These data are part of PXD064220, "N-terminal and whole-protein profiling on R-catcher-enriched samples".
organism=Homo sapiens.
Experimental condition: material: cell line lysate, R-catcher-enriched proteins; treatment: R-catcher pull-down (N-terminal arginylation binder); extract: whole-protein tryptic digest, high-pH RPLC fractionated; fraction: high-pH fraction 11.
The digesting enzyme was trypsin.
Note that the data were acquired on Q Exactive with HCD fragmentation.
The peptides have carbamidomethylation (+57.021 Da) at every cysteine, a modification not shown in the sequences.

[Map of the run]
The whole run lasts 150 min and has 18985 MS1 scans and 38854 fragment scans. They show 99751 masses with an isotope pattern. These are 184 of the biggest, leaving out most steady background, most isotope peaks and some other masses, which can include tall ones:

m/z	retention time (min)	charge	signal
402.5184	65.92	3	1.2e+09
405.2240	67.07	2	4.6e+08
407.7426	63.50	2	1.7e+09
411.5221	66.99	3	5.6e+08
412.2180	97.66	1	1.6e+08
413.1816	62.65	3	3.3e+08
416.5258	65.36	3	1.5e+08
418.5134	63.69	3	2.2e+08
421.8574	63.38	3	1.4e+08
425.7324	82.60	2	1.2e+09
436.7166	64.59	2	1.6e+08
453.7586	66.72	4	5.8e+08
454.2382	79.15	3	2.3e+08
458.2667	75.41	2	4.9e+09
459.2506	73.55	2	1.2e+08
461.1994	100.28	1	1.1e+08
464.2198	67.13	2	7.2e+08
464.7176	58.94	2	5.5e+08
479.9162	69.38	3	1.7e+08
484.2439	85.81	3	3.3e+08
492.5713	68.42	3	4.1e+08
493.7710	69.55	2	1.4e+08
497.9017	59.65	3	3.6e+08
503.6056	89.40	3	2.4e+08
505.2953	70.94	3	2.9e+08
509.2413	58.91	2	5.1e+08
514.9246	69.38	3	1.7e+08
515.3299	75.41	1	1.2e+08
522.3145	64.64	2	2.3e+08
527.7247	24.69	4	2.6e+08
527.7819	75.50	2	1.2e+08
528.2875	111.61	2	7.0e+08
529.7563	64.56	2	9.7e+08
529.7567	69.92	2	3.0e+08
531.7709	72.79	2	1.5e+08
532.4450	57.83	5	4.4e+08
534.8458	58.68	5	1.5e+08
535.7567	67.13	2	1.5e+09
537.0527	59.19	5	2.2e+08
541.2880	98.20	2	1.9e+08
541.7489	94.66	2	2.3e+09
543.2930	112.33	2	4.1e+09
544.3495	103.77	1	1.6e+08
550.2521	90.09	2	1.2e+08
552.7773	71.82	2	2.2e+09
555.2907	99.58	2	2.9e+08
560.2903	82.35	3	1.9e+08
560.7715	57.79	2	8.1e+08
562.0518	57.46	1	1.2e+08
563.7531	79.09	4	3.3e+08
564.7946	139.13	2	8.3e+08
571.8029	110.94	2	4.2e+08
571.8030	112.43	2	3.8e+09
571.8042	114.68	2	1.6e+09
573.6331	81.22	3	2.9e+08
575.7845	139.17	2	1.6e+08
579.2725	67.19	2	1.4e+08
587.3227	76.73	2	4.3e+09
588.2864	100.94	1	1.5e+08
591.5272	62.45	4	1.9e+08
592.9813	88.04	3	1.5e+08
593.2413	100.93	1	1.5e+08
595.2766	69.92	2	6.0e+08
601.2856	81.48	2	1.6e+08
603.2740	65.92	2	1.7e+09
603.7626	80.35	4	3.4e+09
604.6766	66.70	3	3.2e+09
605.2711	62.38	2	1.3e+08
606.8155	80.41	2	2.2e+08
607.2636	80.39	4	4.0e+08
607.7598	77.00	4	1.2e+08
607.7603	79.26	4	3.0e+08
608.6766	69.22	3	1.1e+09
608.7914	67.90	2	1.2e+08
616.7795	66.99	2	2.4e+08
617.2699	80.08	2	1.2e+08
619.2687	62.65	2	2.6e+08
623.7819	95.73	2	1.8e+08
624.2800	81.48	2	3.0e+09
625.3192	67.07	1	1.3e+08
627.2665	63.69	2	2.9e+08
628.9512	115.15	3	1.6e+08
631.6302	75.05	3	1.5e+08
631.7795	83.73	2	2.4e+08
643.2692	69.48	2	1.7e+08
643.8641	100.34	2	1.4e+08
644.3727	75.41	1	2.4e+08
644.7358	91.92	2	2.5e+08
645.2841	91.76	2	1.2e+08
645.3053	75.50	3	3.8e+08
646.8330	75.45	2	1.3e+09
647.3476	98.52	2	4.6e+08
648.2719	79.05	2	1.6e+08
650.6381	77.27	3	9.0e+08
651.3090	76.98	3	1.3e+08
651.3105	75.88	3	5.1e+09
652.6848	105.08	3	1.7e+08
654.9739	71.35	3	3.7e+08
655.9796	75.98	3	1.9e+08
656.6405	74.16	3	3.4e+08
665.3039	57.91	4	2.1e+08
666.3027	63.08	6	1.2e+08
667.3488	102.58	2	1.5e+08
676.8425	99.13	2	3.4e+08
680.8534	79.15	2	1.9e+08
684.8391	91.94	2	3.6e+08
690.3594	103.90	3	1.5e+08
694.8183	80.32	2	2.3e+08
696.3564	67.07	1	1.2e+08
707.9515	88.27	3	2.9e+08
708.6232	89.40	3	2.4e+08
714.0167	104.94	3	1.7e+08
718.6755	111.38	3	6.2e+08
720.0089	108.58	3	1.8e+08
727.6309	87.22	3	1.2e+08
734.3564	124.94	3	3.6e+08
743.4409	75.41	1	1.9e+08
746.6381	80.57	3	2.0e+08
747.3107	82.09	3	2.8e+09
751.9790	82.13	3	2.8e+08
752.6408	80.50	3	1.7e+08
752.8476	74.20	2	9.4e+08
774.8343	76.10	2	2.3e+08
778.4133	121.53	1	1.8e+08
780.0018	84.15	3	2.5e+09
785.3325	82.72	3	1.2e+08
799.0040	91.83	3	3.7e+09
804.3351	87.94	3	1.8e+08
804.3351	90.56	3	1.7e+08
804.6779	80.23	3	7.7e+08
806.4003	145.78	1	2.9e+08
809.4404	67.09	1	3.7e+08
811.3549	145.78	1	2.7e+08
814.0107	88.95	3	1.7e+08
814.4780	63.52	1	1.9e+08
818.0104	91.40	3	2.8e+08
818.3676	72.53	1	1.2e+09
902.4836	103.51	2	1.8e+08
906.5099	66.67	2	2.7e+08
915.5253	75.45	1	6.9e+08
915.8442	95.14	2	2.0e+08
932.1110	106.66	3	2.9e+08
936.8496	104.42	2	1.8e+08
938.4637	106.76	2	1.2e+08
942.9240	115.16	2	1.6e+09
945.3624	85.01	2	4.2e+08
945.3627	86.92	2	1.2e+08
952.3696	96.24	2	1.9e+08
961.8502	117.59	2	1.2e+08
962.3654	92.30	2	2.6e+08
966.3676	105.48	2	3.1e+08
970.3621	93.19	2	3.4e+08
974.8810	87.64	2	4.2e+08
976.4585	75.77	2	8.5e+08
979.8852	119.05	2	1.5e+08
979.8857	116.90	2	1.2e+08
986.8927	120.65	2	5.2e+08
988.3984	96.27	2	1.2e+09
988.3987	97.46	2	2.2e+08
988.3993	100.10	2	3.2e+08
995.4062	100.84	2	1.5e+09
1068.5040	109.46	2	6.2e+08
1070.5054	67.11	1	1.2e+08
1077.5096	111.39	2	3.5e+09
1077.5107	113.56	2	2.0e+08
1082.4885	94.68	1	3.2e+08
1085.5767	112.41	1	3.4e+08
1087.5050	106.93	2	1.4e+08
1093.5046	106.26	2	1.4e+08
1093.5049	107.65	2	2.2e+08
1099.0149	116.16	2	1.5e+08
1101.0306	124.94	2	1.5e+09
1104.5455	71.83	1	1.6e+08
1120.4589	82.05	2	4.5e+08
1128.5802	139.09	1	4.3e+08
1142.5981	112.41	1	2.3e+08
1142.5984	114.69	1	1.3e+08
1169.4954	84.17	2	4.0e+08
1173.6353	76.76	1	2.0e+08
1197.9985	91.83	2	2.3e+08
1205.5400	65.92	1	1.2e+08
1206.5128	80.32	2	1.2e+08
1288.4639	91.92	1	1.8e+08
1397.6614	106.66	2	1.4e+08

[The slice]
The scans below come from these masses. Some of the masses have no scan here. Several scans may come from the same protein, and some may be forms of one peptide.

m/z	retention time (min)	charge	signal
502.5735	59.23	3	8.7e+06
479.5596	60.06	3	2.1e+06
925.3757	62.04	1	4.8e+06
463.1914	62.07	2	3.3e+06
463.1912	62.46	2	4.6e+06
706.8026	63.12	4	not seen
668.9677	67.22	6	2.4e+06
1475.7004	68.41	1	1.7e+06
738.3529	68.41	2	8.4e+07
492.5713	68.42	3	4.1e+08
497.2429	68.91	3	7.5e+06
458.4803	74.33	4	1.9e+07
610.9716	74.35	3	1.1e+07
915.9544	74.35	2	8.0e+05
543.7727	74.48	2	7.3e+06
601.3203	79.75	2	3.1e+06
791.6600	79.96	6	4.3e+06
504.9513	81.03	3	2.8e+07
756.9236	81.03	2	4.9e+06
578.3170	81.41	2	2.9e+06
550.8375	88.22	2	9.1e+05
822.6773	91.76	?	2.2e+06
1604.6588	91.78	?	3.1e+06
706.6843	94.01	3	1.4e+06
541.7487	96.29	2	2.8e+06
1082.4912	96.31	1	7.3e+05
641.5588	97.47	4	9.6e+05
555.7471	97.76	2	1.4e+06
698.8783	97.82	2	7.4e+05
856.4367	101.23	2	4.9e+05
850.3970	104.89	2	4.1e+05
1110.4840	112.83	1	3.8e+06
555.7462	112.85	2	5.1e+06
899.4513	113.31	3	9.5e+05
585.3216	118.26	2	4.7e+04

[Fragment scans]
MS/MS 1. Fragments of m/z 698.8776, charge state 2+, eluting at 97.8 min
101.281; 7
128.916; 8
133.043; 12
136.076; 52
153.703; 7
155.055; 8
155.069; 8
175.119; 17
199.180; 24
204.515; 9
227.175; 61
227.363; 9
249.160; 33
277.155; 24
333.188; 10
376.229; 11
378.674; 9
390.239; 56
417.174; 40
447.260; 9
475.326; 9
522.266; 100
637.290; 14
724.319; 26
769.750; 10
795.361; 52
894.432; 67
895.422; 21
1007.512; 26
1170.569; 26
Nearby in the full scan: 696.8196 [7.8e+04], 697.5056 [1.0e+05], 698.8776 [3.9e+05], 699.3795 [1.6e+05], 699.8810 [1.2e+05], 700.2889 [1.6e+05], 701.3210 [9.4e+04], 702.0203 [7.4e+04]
Interpreted peaks: y1 +R 175.119, y4 +PYS 522.266, y5 +D 637.290, y6 +S 724.319, y7 +A 795.361, y8 +V 894.432, y9 +I 1007.512, y10 +Y 1170.569, b2 +IL 227.175, b3 +Y 390.239, a2 199.180, LY-CO internal 249.160, LY internal 277.155, YIVA internal 447.260, imm. Y 136.076
Leading candidate: ILYIVASDPYSR (99%)
Protein: E3 ubiquitin-protein ligase HECTD1 (HECTD1, Q9ULT8)

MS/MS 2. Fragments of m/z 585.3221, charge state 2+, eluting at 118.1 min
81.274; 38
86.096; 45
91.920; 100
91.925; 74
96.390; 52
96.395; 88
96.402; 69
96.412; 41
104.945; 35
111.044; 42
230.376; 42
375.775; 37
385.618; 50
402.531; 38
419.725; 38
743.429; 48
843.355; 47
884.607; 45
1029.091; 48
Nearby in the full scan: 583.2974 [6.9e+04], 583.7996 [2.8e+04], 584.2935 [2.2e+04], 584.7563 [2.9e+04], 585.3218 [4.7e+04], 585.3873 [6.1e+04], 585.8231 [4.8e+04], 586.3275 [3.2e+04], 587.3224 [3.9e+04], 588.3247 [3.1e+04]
Interpreted peaks: no ion series assigned
Leading candidate: unknown

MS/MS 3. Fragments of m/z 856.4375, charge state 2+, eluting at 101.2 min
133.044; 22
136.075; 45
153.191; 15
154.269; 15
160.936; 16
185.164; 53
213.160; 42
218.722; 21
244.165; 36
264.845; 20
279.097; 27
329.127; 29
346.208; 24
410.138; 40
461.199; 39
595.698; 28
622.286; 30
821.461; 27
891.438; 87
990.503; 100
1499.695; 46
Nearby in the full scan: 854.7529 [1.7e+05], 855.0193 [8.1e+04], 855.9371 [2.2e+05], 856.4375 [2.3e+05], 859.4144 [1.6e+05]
Interpreted peaks: y2 +PK 244.165, y9 891.438, y10 +V 990.503, b2 +LV 213.160, b5 +YDM 622.286, a2 185.164, YD internal 279.097, YDM internal 410.138, imm. Y 136.075
Leading candidate: LVYDMVVSTDSSGLPK isolated at M+1 (90%)
Protein: Protein GREB1 (GREB1, Q4ZG55)

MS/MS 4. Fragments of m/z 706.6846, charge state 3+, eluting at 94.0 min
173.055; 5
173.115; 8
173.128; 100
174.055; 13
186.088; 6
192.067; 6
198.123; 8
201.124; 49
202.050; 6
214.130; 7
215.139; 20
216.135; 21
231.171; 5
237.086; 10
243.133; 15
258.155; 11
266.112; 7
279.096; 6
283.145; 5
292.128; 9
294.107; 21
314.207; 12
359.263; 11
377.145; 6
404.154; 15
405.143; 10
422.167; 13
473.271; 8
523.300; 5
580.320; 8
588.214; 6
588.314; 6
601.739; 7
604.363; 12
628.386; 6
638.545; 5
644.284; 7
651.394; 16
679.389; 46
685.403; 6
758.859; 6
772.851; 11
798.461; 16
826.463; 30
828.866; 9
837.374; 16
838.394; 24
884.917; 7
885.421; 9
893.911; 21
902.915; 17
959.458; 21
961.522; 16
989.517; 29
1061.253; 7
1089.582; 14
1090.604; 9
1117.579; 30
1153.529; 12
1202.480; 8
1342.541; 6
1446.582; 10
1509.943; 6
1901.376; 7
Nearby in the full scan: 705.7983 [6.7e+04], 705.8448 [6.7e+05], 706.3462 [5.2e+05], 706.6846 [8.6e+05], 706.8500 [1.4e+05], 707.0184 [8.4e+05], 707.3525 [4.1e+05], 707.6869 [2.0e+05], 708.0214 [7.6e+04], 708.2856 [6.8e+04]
Interpreted peaks: y2 +VL 231.171, y3 +K 359.263, y6 +SAS 604.363, y15²⁺ 838.394, y16²⁺ +E 902.915, y17²⁺ +L 959.458, b2 +SL 201.124, b3 +L 314.207, y4-NH3²⁺ 215.139, y16-H2O²⁺ 893.911, a2 173.128
Leading candidate: SLLEGQEDHYN[Deamidated]NLSASKVL (45%); SLLEGQEDHYNN[Deamidated]LSASKVL (20%); SLLEGQ[Deamidated]EDHYNNLSASKVL (20%)
The doubt is over which residue is modified.
Protein: Keratin, type I cytoskeletal 19 (KRT19, P08727) (or a close relative)

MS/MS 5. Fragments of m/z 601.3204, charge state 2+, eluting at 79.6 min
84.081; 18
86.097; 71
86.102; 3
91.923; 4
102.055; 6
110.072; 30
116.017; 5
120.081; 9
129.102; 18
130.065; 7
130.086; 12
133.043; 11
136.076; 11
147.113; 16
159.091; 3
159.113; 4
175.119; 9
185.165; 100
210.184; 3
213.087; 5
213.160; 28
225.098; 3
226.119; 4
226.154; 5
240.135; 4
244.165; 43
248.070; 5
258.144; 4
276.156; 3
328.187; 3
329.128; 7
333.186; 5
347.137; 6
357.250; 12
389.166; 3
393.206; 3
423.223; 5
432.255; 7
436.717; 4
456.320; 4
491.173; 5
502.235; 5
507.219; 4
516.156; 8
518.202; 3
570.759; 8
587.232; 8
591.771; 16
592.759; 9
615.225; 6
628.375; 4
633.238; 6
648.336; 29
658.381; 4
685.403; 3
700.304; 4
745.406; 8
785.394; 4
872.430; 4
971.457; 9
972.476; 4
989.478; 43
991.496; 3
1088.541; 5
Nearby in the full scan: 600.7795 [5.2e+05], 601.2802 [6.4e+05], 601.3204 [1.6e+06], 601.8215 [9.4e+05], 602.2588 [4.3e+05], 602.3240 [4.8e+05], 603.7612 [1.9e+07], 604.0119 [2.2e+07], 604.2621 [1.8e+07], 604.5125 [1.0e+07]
Interpreted peaks: y1 +K 147.113, y2 +P 244.165, y3 +L 357.250, y4 +V 456.320, y6 +SD 658.381, y7 +S 745.406, y9 +S[Formyl]E 989.478, y10 +V 1088.541, b2 +LV 213.160, b3 +S[Formyl] 328.187, y1-H2O 129.102, y1-NH3 130.086, y2-H2O 226.154, a2 185.165, SSDV internal 389.166, imm. K-NH3 84.081, imm. L/I 86.097, imm. E 102.055
Leading candidate: LVS[Formyl]ESSDVLPK (90%)
Protein: Keratin, type II cytoskeletal 8 (KRT8, P05787) (or a close relative)

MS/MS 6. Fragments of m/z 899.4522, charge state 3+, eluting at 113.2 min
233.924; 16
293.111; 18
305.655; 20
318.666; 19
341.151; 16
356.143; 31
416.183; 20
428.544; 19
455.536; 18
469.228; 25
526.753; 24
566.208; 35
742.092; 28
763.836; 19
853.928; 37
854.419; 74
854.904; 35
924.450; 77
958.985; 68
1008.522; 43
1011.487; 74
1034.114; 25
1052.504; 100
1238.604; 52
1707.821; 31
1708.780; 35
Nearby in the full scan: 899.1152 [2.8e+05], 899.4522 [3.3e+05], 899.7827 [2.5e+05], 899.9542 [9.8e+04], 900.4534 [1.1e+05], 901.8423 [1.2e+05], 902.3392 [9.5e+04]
Interpreted peaks: y8 924.450, y9 +S 1011.487, y11 +QV 1238.604, y17²⁺ 958.985, y18²⁺ +V 1008.522, b5 566.208, YE internal 293.111, PEE internal 356.143, LPEE internal 469.228
Leading candidate: DSYEALVPLPEEIQVSPGDTEIHR isolated at M+2 (90%)
Protein: Rap guanine nucleotide exchange factor-like 1 (RAPGEFL1, Q9UHV5)

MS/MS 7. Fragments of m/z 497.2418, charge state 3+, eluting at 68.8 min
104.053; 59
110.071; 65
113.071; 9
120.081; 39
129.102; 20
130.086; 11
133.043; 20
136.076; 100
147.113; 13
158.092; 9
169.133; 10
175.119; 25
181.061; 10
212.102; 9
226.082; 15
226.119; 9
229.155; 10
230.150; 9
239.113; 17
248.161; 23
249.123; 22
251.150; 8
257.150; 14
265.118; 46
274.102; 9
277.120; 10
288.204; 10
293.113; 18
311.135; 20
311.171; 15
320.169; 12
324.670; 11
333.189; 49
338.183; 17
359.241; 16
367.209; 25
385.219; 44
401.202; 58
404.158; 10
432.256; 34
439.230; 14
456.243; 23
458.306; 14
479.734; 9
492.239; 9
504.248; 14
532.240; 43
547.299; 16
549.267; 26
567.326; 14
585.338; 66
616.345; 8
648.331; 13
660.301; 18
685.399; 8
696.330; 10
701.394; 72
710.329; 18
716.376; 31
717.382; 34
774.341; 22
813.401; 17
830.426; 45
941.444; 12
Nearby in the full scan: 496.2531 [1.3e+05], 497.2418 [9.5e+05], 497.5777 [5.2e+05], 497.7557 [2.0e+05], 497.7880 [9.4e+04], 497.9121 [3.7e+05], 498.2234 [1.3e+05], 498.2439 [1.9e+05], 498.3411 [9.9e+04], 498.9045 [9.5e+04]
Interpreted peaks: y1 +K 147.113, y2 +T 248.161, y3 +H 385.219, y5 +SI 585.338, y6 +M 716.376, y7 +N 830.426, y8²⁺ +Q 479.734, b2 +LE[Methyl] 257.150, b4 +SG 401.202, b5 +M 532.240, b6 +Q 660.301, b7 +N 774.341, y1-H2O 129.102, y1-NH3 130.086, y2-H2O 230.150, y3-H2O 367.209, y5-H2O 567.326, y7-NH3 813.401, y8-NH3 941.444, a2 229.155, a5 504.248, HT internal 239.113, IH internal 251.150, SIH-H2O internal 320.169, SIH internal 338.183, SGMQ internal 404.158, SIHT internal 439.230, imm. M 104.053, imm. H 110.071
Leading candidate: LE[Methyl]SGMQNMSIHTK (90%)
Protein: Keratin, type II cytoskeletal 8 (KRT8, P05787) (or a close relative)

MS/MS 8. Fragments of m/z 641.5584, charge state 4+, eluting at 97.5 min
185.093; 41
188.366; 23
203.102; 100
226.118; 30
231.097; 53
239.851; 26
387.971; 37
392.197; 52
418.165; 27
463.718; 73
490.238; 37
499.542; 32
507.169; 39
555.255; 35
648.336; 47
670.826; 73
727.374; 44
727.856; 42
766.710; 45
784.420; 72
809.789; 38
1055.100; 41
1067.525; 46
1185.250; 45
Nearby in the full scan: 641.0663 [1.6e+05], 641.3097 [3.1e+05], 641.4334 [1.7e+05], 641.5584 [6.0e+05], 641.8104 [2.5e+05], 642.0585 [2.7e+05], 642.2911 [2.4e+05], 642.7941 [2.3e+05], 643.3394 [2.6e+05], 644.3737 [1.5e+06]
Interpreted peaks: y3 +MNK 392.197, y4 +Y 555.255, y11²⁺ 670.826, y12²⁺ +I 727.374, b2 +TE 231.097, b4 +M[Oxidation]E 507.169, a2 203.102
Leading candidate: TEM[Oxidation]ENEFVLIKKDVDEAYMNK isolated at M+1 (85%)
Protein: Keratin, type II cytoskeletal 8 (KRT8, P05787) (or a close relative)

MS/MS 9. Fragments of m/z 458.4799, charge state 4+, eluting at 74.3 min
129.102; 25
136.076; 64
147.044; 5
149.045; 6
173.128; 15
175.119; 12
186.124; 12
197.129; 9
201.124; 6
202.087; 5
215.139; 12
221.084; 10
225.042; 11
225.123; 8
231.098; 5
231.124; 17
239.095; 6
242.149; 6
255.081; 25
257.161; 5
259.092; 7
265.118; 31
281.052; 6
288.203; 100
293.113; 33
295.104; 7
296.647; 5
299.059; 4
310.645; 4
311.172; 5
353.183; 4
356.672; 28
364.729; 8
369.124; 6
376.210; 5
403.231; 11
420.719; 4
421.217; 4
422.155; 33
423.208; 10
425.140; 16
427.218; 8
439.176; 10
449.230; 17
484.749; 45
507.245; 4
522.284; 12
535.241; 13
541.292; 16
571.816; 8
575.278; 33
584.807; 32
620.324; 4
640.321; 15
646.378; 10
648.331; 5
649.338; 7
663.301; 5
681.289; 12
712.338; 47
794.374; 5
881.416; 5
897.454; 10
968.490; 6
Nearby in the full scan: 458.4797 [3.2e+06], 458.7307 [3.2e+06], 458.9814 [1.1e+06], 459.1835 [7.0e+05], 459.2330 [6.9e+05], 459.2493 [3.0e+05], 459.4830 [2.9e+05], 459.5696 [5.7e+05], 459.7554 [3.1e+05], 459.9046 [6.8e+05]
Interpreted peaks: y1 +R 175.119, y2 +L 288.203, y3 +D 403.231, y5 +GD 575.278, y6 +H 712.338, y6²⁺ 356.672, y7²⁺ +K 420.719, y8 +G 897.454, y8²⁺ 449.230, y9 +A 968.490, y9²⁺ 484.749, y10²⁺ +L 541.292, y11²⁺ +S 584.807, b2 +YE 293.113, b3 +E 422.155, b4 +L 535.241, b5 +Q 663.301, y12-NH3²⁺ 640.321, a2 265.118, a4 507.245, SL-CO internal 173.128, GK internal 186.124, SL internal 201.124, EE-CO internal 231.098, LQ internal 242.149, AGK internal 257.161, EE internal 259.092, HGDD internal 425.140, imm. Y 136.076, y7²⁺ isotope 421.217
Leading candidate: YEELQSLAGKHGDDLR (99%)
Protein: Keratin, type II cytoskeletal 8 (KRT8, P05787) (or a close relative)

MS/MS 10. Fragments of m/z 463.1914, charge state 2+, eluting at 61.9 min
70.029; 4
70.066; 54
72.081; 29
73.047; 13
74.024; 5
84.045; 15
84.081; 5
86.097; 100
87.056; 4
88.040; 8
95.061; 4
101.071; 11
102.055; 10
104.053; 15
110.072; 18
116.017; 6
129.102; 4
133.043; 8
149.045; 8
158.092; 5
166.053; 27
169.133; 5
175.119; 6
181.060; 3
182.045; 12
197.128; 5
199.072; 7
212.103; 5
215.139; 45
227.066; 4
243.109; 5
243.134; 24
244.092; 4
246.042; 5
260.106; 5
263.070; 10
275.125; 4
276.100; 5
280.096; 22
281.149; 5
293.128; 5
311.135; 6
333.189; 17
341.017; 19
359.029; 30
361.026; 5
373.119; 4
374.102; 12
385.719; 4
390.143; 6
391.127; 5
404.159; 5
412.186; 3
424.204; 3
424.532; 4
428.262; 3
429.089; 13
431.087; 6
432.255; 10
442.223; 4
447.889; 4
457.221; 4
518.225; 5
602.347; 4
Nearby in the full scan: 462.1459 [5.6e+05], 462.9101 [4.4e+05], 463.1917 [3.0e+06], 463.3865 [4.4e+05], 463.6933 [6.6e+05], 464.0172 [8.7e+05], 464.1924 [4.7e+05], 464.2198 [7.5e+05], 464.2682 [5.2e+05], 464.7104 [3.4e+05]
Interpreted peaks: y1 +M[Oxidation] 166.053, y2 +N 280.096, b2 +LE 243.134, b5 +SGM 518.225, y2-NH3 263.070, y3-H2O 390.143, y3-NH3 391.127, a2 215.139, SGM internal 276.100, SGMQ internal 404.159, imm. E-H2O 84.045, imm. L/I 86.097, imm. N 87.056, imm. Q 101.071, imm. E 102.055, imm. M 104.053
Leading candidate: LESGMQNM[Oxidation] (98%)
Protein: Keratin, type II cytoskeletal 8 (KRT8, P05787) (or a close relative)

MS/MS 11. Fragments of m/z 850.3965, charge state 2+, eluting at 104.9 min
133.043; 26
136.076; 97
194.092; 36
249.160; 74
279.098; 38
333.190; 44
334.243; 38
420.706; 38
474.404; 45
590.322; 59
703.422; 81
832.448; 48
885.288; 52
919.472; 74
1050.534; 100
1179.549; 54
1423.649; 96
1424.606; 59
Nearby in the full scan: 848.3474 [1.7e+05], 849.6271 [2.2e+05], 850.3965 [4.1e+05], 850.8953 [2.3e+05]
Interpreted peaks: y5 590.322, y6 +L 703.422, y7 +E 832.448, y8 +S 919.472, y9 +M 1050.534, y10 +E 1179.549, y12 +DE 1423.649, b12 1424.606, a2 249.160, YD internal 279.098, imm. Y 136.076
Leading candidate: IYDEEMSELSNLTR (99%)
Protein: LON peptidase N-terminal domain and RING finger protein 2 (LONRF2, Q1L5Z9)

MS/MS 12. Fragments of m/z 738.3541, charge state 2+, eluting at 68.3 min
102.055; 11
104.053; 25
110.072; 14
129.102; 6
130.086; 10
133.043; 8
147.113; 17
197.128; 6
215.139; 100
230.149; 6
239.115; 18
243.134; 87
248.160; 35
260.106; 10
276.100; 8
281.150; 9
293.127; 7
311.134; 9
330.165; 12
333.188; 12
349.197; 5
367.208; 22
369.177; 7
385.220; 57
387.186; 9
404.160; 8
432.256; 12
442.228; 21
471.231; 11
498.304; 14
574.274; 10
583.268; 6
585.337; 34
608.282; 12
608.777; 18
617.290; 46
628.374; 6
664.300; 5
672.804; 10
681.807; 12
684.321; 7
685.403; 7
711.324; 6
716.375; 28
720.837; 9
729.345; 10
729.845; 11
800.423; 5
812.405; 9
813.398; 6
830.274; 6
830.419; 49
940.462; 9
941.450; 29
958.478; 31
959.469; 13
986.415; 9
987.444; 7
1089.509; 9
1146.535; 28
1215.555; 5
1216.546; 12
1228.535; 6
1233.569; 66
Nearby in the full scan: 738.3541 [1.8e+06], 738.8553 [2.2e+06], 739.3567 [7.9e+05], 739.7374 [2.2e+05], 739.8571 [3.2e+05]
Relative to scan 7, this peptide measures about 14.01 Da lighter. The peaks in common include that scan's y1, y2, y3, y5, y6 and y7. Shifted by that mass: that scan's b2 to 243.134, b4 to 387.186.
Interpreted peaks: y1 +K 147.113, y2 +T 248.160, y3 +H 385.220, y4 +I 498.304, y5 +S 585.337, y6 +M 716.375, y7 +N 830.419, y8 +Q 958.478, y9 +M 1089.509, y10 +G 1146.535, y11 +S 1233.569, y11²⁺ 617.290, y12²⁺ +E 681.807, b2 +LE 243.134, b3 +S 330.165, b4 +G 387.186, b11 1228.535, y1-H2O 129.102, y1-NH3 130.086, y2-H2O 230.149, y3-H2O 367.208, y7-H2O 812.405, y7-NH3 813.398, y8-H2O 940.462, y8-NH3 941.450, y8-NH3²⁺ 471.231, y11-H2O 1215.555, y11-NH3 1216.546, y11-H2O²⁺ 608.282, y11-NH3²⁺ 608.777, y12-H2O²⁺ 672.804, b4-H2O 369.177, a2 215.139, p-H2O²⁺ 729.345, p-NH3²⁺ 729.845, HT internal 239.115, MQ internal 260.106, SGM internal 276.100, SGMQ internal 404.160, imm. E 102.055, imm. M 104.053, imm. H 110.072
Leading candidate: LESGMQNMSIHTK (99%)
Protein: Keratin, type II cytoskeletal 8 (KRT8, P05787) (or a close relative)

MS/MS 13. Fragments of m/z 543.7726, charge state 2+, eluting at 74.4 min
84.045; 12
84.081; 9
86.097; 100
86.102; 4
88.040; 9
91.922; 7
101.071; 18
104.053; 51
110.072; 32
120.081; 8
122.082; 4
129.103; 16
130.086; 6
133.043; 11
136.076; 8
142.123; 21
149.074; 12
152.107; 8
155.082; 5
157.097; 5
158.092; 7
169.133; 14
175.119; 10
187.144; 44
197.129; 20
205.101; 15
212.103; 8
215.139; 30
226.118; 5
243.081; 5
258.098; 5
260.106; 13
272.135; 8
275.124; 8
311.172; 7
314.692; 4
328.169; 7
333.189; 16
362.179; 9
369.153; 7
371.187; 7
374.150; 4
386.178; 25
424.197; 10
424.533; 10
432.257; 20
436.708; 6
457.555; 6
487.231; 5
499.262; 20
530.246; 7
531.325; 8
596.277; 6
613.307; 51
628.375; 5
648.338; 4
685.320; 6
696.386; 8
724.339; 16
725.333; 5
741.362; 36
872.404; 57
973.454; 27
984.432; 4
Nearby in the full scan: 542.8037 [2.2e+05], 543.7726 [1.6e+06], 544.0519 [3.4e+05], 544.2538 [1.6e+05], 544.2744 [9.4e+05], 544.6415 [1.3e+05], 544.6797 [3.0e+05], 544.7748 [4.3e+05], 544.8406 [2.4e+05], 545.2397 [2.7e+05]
Interpreted peaks: y1 +R 175.119, y2 +D[Dehydrated] 272.135, y3 +N 386.178, y4 +L 499.262, y5 +N 613.307, y6 +Q 741.362, y6²⁺ 371.187, y7 +M 872.404, y7²⁺ 436.708, y8 +T 973.454, y8²⁺ 487.231, b2 +LT 215.139, y1-NH3 158.092, y3-NH3 369.153, y5-NH3 596.277, y6-NH3 724.339, y6-H2O²⁺ 362.179, b2-H2O 197.129, b3-H2O 328.169, a2 187.144, MQ internal 260.106, MQN internal 374.150, imm. Q-NH3 84.045, imm. L/I 86.097, imm. Q 101.071, imm. M 104.053
Leading candidate: LTMQNLND[Dehydrated]R (75%); ITMQNLND[Dehydrated]R (15%)
The I/L forms fit the peaks equally well.
Protein: Keratin, type I cytoskeletal 19 (KRT19, P08727) (or a close relative)

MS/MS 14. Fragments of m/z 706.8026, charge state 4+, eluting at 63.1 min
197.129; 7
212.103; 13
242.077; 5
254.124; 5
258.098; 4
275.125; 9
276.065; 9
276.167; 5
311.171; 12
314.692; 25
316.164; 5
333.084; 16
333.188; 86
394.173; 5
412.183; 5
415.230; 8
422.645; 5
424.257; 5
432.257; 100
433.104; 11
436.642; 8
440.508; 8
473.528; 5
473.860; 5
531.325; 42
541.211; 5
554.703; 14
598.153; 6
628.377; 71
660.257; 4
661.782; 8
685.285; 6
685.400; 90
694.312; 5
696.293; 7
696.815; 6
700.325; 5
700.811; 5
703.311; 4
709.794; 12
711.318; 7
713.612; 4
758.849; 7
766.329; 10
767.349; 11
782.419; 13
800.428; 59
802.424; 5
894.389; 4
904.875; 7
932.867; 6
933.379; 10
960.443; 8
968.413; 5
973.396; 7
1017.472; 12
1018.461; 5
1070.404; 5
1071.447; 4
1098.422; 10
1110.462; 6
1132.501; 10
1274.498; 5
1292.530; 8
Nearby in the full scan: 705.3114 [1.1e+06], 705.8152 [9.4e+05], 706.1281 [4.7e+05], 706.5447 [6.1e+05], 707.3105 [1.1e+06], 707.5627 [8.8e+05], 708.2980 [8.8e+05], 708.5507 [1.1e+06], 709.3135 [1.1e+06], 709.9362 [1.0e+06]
Interpreted peaks: no ion series assigned
Leading candidate: unknown

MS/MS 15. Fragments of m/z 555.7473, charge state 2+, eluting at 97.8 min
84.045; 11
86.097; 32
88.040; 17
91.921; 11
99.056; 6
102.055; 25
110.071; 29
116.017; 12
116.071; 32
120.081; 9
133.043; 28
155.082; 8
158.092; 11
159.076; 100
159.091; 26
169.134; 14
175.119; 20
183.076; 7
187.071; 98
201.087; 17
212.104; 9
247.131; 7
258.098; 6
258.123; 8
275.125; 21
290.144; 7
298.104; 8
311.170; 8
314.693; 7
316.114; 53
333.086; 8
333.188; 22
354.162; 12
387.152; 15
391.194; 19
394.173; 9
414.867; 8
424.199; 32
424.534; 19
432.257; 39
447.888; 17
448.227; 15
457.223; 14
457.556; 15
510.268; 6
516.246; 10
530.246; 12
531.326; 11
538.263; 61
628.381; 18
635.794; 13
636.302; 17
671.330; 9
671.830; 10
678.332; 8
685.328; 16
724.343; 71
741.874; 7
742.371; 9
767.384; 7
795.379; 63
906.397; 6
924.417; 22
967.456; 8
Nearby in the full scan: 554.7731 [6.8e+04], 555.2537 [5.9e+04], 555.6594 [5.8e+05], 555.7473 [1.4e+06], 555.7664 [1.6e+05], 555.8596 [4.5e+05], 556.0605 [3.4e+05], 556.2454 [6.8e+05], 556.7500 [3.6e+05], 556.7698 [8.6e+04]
Interpreted peaks: y1 +R 175.119, y2 +S[Formyl] 290.144, y3 +T 391.194, y4 +F 538.263, y5 +W 724.343, y6 +A 795.379, y7 +E 924.417, b2 +DA 187.071, b3 +E 316.114, b4 +A 387.152, y1-NH3 158.092, y5-NH3²⁺ 354.162, b3-H2O 298.104, a1 88.040, a2 159.076, AE-H2O internal 183.076, AE internal 201.087, AW internal 258.123, imm. E-H2O 84.045, imm. E 102.055, imm. F 120.081, imm. W 159.091
Leading candidate: DAEAWFTS[Formyl]R (80%); DAEAWFT[Formyl]SR (10%)
The doubt is over which residue is modified.
Protein: Keratin, type I cytoskeletal 19 (KRT19, P08727) (or a close relative)

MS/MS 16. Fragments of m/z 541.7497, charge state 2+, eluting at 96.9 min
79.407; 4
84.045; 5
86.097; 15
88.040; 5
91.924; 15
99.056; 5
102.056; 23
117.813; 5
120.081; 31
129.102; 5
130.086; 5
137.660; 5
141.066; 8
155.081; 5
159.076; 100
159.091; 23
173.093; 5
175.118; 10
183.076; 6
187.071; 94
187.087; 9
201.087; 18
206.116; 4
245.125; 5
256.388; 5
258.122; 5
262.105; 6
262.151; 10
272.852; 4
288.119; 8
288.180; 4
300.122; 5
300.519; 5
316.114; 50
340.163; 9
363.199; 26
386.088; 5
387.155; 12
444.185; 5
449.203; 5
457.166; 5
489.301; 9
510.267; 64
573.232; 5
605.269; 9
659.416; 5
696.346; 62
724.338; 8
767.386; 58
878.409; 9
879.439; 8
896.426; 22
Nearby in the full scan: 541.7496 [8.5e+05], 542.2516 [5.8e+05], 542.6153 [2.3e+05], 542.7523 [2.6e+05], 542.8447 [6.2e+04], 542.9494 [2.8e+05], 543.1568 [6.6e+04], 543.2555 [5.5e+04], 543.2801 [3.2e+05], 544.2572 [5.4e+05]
Interpreted peaks: y1 +R 175.118, y2 +S 262.151, y3 +T 363.199, y4 +F 510.267, y5 +W 696.346, y6 +A 767.386, y7 +E 896.426, b2 +DA 187.071, b3 +E 316.114, b4 +A 387.155, b5 +W 573.232, y2-NH3 245.125, y5-NH3²⁺ 340.163, y7-H2O 878.409, a1 88.040, a2 159.076, a3 288.119, AE-CO internal 173.093, AE-H2O internal 183.076, AE internal 201.087, AW internal 258.122, imm. E-H2O 84.045, imm. E 102.056, imm. F 120.081, imm. W 159.091
Leading candidate: DAEAWFTSR (99%)
Protein: Keratin, type I cytoskeletal 19 (KRT19, P08727) (or a close relative)

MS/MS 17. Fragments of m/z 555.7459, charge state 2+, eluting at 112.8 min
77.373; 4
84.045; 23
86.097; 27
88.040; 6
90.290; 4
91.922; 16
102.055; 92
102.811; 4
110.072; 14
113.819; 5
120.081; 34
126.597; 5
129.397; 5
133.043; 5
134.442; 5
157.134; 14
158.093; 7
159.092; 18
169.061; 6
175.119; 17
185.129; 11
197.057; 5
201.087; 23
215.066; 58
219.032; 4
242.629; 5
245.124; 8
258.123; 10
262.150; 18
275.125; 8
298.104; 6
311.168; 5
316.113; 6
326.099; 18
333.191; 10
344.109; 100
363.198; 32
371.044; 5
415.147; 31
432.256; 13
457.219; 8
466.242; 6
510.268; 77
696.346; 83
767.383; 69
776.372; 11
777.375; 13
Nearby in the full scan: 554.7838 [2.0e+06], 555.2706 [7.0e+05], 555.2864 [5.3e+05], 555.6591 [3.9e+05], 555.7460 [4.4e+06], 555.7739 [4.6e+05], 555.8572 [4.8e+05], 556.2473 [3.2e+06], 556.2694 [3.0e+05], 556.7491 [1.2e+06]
Compared with scan 16, this peptide measures about 27.99 Da heavier. The peaks in common include that scan's y1, y2, y3, y4, y5 and y6. Shifted by that mass: that scan's b2 to 215.066, b3 to 344.109, b4 to 415.147.
Interpreted peaks: y1 +R 175.119, y2 +S 262.150, y3 +T 363.198, y4 +F 510.268, y5 +W 696.346, y6 +A 767.383, b2 +[Formyl]-DA 215.066, b3 +E 344.109, b4 +A 415.147, y1-NH3 158.093, y2-NH3 245.124, b2-H2O 197.057, b3-H2O 326.099, a3 316.113, AE internal 201.087, AW internal 258.123, imm. E-H2O 84.045, imm. D 88.040, imm. E 102.055, imm. F 120.081, imm. W 159.092
Leading candidate: [Formyl]-DAEAWFTSR (85%)
Protein: Keratin, type I cytoskeletal 19 (KRT19, P08727) (or a close relative)

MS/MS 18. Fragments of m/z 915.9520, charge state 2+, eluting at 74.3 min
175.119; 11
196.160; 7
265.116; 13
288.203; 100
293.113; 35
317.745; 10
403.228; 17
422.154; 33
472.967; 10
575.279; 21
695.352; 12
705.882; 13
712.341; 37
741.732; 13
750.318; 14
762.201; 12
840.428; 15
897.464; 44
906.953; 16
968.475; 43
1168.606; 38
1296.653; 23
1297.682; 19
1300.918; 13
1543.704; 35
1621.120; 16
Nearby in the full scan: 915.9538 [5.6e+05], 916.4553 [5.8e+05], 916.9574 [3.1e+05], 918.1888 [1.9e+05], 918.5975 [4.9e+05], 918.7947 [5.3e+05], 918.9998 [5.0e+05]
Same neutral mass as scan 9, in a different charge state and at about the same time. The peaks in common include scan 9's b3, y1, y2, y3, y5, y6, y8 and y9.
Interpreted peaks: y1 +R 175.119, y2 +L 288.203, y3 +D 403.228, y5 +GD 575.279, y6 +H 712.341, y7 +K 840.428, y8 +G 897.464, y9 +A 968.475, y11 +SL 1168.606, y12 +Q 1296.653, b2 +YE 293.113, b3 +E 422.154, b6 +LQS 750.318, b14 1543.704, a2 265.116, p-H2O²⁺ 906.953
Leading candidate: YEELQSLAGKHGDDLR (99%)
Protein: Keratin, type II cytoskeletal 8 (KRT8, P05787) (or a close relative)

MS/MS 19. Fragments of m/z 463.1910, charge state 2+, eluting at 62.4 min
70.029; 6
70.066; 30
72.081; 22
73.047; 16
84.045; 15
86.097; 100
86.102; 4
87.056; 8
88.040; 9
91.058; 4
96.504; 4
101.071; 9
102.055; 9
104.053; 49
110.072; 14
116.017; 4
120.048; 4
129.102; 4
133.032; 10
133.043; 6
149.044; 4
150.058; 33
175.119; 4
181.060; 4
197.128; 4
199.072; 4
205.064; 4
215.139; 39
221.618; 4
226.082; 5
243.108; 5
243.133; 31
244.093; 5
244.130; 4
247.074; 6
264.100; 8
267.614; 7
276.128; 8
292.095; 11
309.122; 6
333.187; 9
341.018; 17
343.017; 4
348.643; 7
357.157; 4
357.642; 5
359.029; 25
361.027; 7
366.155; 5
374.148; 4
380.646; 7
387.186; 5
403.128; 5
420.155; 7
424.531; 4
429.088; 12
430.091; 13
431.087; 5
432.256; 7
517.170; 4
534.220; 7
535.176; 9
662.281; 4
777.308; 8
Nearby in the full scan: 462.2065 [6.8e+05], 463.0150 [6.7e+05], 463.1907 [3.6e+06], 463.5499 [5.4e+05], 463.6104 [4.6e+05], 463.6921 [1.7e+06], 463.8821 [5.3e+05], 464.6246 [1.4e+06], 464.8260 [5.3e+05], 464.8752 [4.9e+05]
Interpreted peaks: y1 +M 150.058, y2 +N 264.100, b2 +LE 243.133, b4 +SG 387.186, b5 +M[Oxidation] 534.220, b6 +Q 662.281, y2-NH3 247.074, y3-H2O 374.148, a2 215.139, SGM[Oxidation] internal 292.095, SGM[Oxidation]Q internal 420.155, imm. E-H2O 84.045, imm. L/I 86.097, imm. N 87.056, imm. Q 101.071, imm. E 102.055, imm. M 104.053
Leading candidate: LESGM[Oxidation]QNM (99%)
Protein: Keratin, type II cytoskeletal 8 (KRT8, P05787) (or a close relative)

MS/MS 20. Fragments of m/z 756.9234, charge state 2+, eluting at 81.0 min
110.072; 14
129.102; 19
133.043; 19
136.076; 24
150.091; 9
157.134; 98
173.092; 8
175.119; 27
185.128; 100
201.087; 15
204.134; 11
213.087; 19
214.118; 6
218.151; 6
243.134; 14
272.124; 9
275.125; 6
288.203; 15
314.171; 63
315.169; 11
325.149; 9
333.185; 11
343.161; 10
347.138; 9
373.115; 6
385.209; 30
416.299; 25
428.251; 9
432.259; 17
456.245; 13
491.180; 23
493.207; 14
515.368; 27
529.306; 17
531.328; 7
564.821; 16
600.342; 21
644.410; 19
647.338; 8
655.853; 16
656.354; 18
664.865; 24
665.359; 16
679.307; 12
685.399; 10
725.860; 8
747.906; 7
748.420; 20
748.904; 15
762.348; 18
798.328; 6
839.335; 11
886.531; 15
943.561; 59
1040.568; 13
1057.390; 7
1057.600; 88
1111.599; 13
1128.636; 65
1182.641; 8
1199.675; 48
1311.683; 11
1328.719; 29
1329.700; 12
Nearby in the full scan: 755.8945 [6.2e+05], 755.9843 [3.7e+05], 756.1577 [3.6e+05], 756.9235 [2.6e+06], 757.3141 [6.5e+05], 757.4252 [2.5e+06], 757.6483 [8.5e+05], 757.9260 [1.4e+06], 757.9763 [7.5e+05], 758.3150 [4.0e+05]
Interpreted peaks: y1 +R 175.119, y2 +I 288.203, y3 +K 416.299, y4 +V 515.368, y5 +E 644.410, y7 +EL 886.531, y8 +G 943.561, y9 +N 1057.600, y9²⁺ 529.306, y10 +A 1128.636, y10²⁺ 564.821, y11 +A 1199.675, y11²⁺ 600.342, y12 +E 1328.719, y12²⁺ 664.865, b2 +AL 185.128, b3 +E 314.171, b4 +A 385.209, b5 +A 456.245, y9-NH3 1040.568, y10-NH3 1111.599, y11-NH3 1182.641, y12-NH3 1311.683, y12-H2O²⁺ 655.853, y12-NH3²⁺ 656.354, a2 157.134, a5 428.251, EA-CO internal 173.092, EA internal 201.087, LE internal 243.134, EAA internal 272.124
Leading candidate: ALEAANGELEVKIR (99%)
Protein: Keratin, type I cytoskeletal 19 (KRT19, P08727) (or a close relative)

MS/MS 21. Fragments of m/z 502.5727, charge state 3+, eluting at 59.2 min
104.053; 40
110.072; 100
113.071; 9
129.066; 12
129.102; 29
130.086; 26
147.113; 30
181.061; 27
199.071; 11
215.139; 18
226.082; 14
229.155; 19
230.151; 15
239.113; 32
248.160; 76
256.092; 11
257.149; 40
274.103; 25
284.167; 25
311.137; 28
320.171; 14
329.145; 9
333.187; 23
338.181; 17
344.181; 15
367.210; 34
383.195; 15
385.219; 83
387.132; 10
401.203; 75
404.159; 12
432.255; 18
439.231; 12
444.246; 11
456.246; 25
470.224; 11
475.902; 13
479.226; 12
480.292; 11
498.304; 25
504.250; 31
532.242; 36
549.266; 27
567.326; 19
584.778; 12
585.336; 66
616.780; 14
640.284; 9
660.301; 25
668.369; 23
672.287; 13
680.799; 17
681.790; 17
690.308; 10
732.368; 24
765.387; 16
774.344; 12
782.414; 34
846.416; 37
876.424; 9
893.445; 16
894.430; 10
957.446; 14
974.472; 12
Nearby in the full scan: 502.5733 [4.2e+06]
Against scan 7, the neutral mass is about 15.99 Da heavier. Recurring here: scan 7's b4, b5, b6, b7, y1, y2, y3 and y5. Shifted by that mass: that scan's y6 to 732.368, y7 to 846.416.
Interpreted peaks: y1 +K 147.113, y2 +T 248.160, y3 +H 385.219, y4 +I 498.304, y5 +S 585.336, y6 +M[Oxidation] 732.368, y7 +N 846.416, y8 +Q 974.472, b2 +LE[Methyl] 257.149, b3 +S 344.181, b4 +G 401.203, b5 +M 532.242, b6 +Q 660.301, b7 +N 774.344, y1-H2O 129.102, y1-NH3 130.086, y2-H2O 230.151, y3-H2O 367.210, y4-H2O 480.292, y5-H2O 567.326, y5-H2O²⁺ 284.167, y6-CH4SO 668.369, y7-CH4SO 782.414, y8-NH3 957.446, y8-NH3²⁺ 479.226, b4-H2O 383.195, a2 229.155, a5 504.250, HT internal 239.113, SIH-H2O internal 320.171, SIH internal 338.181, SGMQ internal 404.159, SIHT internal 439.231, imm. M 104.053, imm. H 110.072
Leading candidate: LE[Methyl]SGMQNM[Oxidation]SIHTK (90%)
Protein: Keratin, type II cytoskeletal 8 (KRT8, P05787) (or a close relative)

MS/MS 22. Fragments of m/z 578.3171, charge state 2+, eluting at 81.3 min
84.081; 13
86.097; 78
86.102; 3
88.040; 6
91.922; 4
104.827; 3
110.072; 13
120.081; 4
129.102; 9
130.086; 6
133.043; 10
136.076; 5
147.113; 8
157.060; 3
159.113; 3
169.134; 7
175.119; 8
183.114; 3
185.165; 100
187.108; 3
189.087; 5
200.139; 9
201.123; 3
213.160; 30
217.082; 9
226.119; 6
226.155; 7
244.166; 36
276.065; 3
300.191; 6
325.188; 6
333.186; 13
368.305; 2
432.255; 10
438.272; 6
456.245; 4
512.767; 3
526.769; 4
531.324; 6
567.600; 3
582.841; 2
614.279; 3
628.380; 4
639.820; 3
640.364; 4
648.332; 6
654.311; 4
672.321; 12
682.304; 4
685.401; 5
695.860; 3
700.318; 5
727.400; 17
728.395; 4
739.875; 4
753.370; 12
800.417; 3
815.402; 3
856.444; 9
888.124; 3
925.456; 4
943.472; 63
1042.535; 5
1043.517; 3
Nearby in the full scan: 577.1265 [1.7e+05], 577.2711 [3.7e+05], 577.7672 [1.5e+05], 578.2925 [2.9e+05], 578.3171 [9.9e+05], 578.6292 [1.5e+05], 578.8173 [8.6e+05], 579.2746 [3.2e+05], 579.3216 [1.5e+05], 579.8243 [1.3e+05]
Compared with scan 5, the neutral mass is about 46.01 Da lighter. The peaks in common include scan 5's b2, y1 and y2. Shifted by that mass: that scan's y9 to 943.472, y10 to 1042.535.
Interpreted peaks: y1 +K 147.113, y2 +P 244.166, y6 640.364, y7 +S 727.400, y8 +E 856.444, y9 +S 943.472, y10 +V 1042.535, b2 +LV 213.160, b3 +S 300.191, b7 700.318, y1-H2O 129.102, y1-NH3 130.086, y2-H2O 226.155, y9-H2O 925.456, y10-H2O²⁺ 512.767, b7-H2O 682.304, a2 185.165, a7 672.321, VS-CO internal 159.113, VS internal 187.108, SE-CO internal 189.087, SE internal 217.082, imm. K-NH3 84.081, imm. L/I 86.097
Leading candidate: LVSESSD[Dehydrated]VLPK (65%); LVSESS[Dehydrated]DVLPK (20%); LVSES[Dehydrated]SDVLPK (5%)
The doubt is over which residue is modified.
Protein: Keratin, type II cytoskeletal 8 (KRT8, P05787) (or a close relative)

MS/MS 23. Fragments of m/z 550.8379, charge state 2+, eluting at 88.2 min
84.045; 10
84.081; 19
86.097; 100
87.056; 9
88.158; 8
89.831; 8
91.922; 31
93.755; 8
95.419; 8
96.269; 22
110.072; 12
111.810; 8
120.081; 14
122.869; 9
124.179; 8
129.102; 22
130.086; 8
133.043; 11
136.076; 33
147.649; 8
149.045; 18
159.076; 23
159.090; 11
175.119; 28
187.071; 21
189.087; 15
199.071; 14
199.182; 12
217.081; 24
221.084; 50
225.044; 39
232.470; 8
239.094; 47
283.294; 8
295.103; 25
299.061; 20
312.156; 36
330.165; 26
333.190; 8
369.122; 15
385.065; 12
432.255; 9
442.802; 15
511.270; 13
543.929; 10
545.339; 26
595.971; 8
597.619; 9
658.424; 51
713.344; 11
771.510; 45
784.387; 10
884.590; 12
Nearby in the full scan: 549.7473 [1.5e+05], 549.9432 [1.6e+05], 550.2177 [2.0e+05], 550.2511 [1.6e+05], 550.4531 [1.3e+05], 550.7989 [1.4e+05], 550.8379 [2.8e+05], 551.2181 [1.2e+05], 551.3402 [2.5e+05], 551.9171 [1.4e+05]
Interpreted peaks: y1 +R 175.119, y4 +KLE 545.339, y5 +L 658.424, y6 +I 771.510, y7 +I 884.590, y7²⁺ 442.802, b2 +ES 217.081, b3 +I 330.165, b2-H2O 199.071, b3-H2O 312.156, a2 189.087, imm. E-H2O 84.045, imm. K-NH3 84.081, imm. L/I 86.097
Leading candidate: ESIILKLER (98%)
Protein: Kinesin-like protein KIF20B (KIF20B, Q96Q89)

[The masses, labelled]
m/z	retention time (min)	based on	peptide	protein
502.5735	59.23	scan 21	LE[Methyl]SGMQNM[Oxidation]SIHTK	KRT8 (or a close relative)
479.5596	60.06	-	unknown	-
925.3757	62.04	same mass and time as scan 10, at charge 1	LESGMQNM[Oxidation]	KRT8 (or a close relative)
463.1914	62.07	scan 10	LESGMQNM[Oxidation]	KRT8 (or a close relative)
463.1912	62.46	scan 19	LESGM[Oxidation]QNM	KRT8 (or a close relative)
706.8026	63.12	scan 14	unknown	-
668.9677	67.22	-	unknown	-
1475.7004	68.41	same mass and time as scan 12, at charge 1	LESGMQNMSIHTK	KRT8 (or a close relative)
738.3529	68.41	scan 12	LESGMQNMSIHTK	KRT8 (or a close relative)
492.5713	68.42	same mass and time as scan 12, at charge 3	LESGMQNMSIHTK	KRT8 (or a close relative)
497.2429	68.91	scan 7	LE[Methyl]SGMQNMSIHTK	KRT8 (or a close relative)
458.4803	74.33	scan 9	YEELQSLAGKHGDDLR	KRT8 (or a close relative)
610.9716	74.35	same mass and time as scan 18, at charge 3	YEELQSLAGKHGDDLR	KRT8 (or a close relative)
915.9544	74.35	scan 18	YEELQSLAGKHGDDLR	KRT8 (or a close relative)
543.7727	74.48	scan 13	LTMQNLND[Dehydrated]R (I or L uncertain)	KRT19 (or a close relative)
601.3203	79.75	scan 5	LVS[Formyl]ESSDVLPK	KRT8 (or a close relative)
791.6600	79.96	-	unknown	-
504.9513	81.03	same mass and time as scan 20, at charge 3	ALEAANGELEVKIR	KRT19 (or a close relative)
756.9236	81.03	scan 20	ALEAANGELEVKIR	KRT19 (or a close relative)
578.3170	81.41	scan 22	LVSESSD[Dehydrated]VLPK (site uncertain)	KRT8 (or a close relative)
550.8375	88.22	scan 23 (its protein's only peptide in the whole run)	ESIILKLER	KIF20B (rests on one peptide)
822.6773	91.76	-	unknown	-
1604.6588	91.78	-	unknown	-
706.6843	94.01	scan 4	SLLEGQEDHYN[Deamidated]NLSASKVL (site uncertain)	KRT19 (or a close relative)
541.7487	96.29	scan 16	DAEAWFTSR	KRT19 (or a close relative)
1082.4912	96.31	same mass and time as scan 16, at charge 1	DAEAWFTSR	KRT19 (or a close relative)
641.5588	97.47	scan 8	TEM[Oxidation]ENEFVLIKKDVDEAYMNK isolated at M+1	KRT8 (or a close relative)
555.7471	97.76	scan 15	DAEAWFTS[Formyl]R (site uncertain)	KRT19 (or a close relative)
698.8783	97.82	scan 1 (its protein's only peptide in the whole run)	ILYIVASDPYSR	HECTD1 (rests on one peptide)
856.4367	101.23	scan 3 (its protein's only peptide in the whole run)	LVYDMVVSTDSSGLPK isolated at M+1	GREB1 (rests on one peptide)
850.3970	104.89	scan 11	IYDEEMSELSNLTR	LONRF2
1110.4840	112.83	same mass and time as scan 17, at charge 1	[Formyl]-DAEAWFTSR	KRT19 (or a close relative)
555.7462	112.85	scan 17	[Formyl]-DAEAWFTSR	KRT19 (or a close relative)
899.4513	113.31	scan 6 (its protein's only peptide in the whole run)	DSYEALVPLPEEIQVSPGDTEIHR isolated at M+2	RAPGEFL1 (rests on one peptide)
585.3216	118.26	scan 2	unknown	-

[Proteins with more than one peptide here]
- Scans 4, 13, 15, 16, 17 and 20: 4 peptides of Keratin, type I cytoskeletal 19 (KRT19, P08727). These scans cover residues 82-90, 100-113, 266-274 and 382-400 of its 400 residues. 1 of the peptides could also come from a close relative.
- Scans 5, 7, 8, 9, 10, 12, 18, 19, 21 and 22: 5 peptides of Keratin, type II cytoskeletal 8 (KRT8, P05787). These scans cover residues 187-207, 286-301, 402-414 and 473-483 of its 483 residues.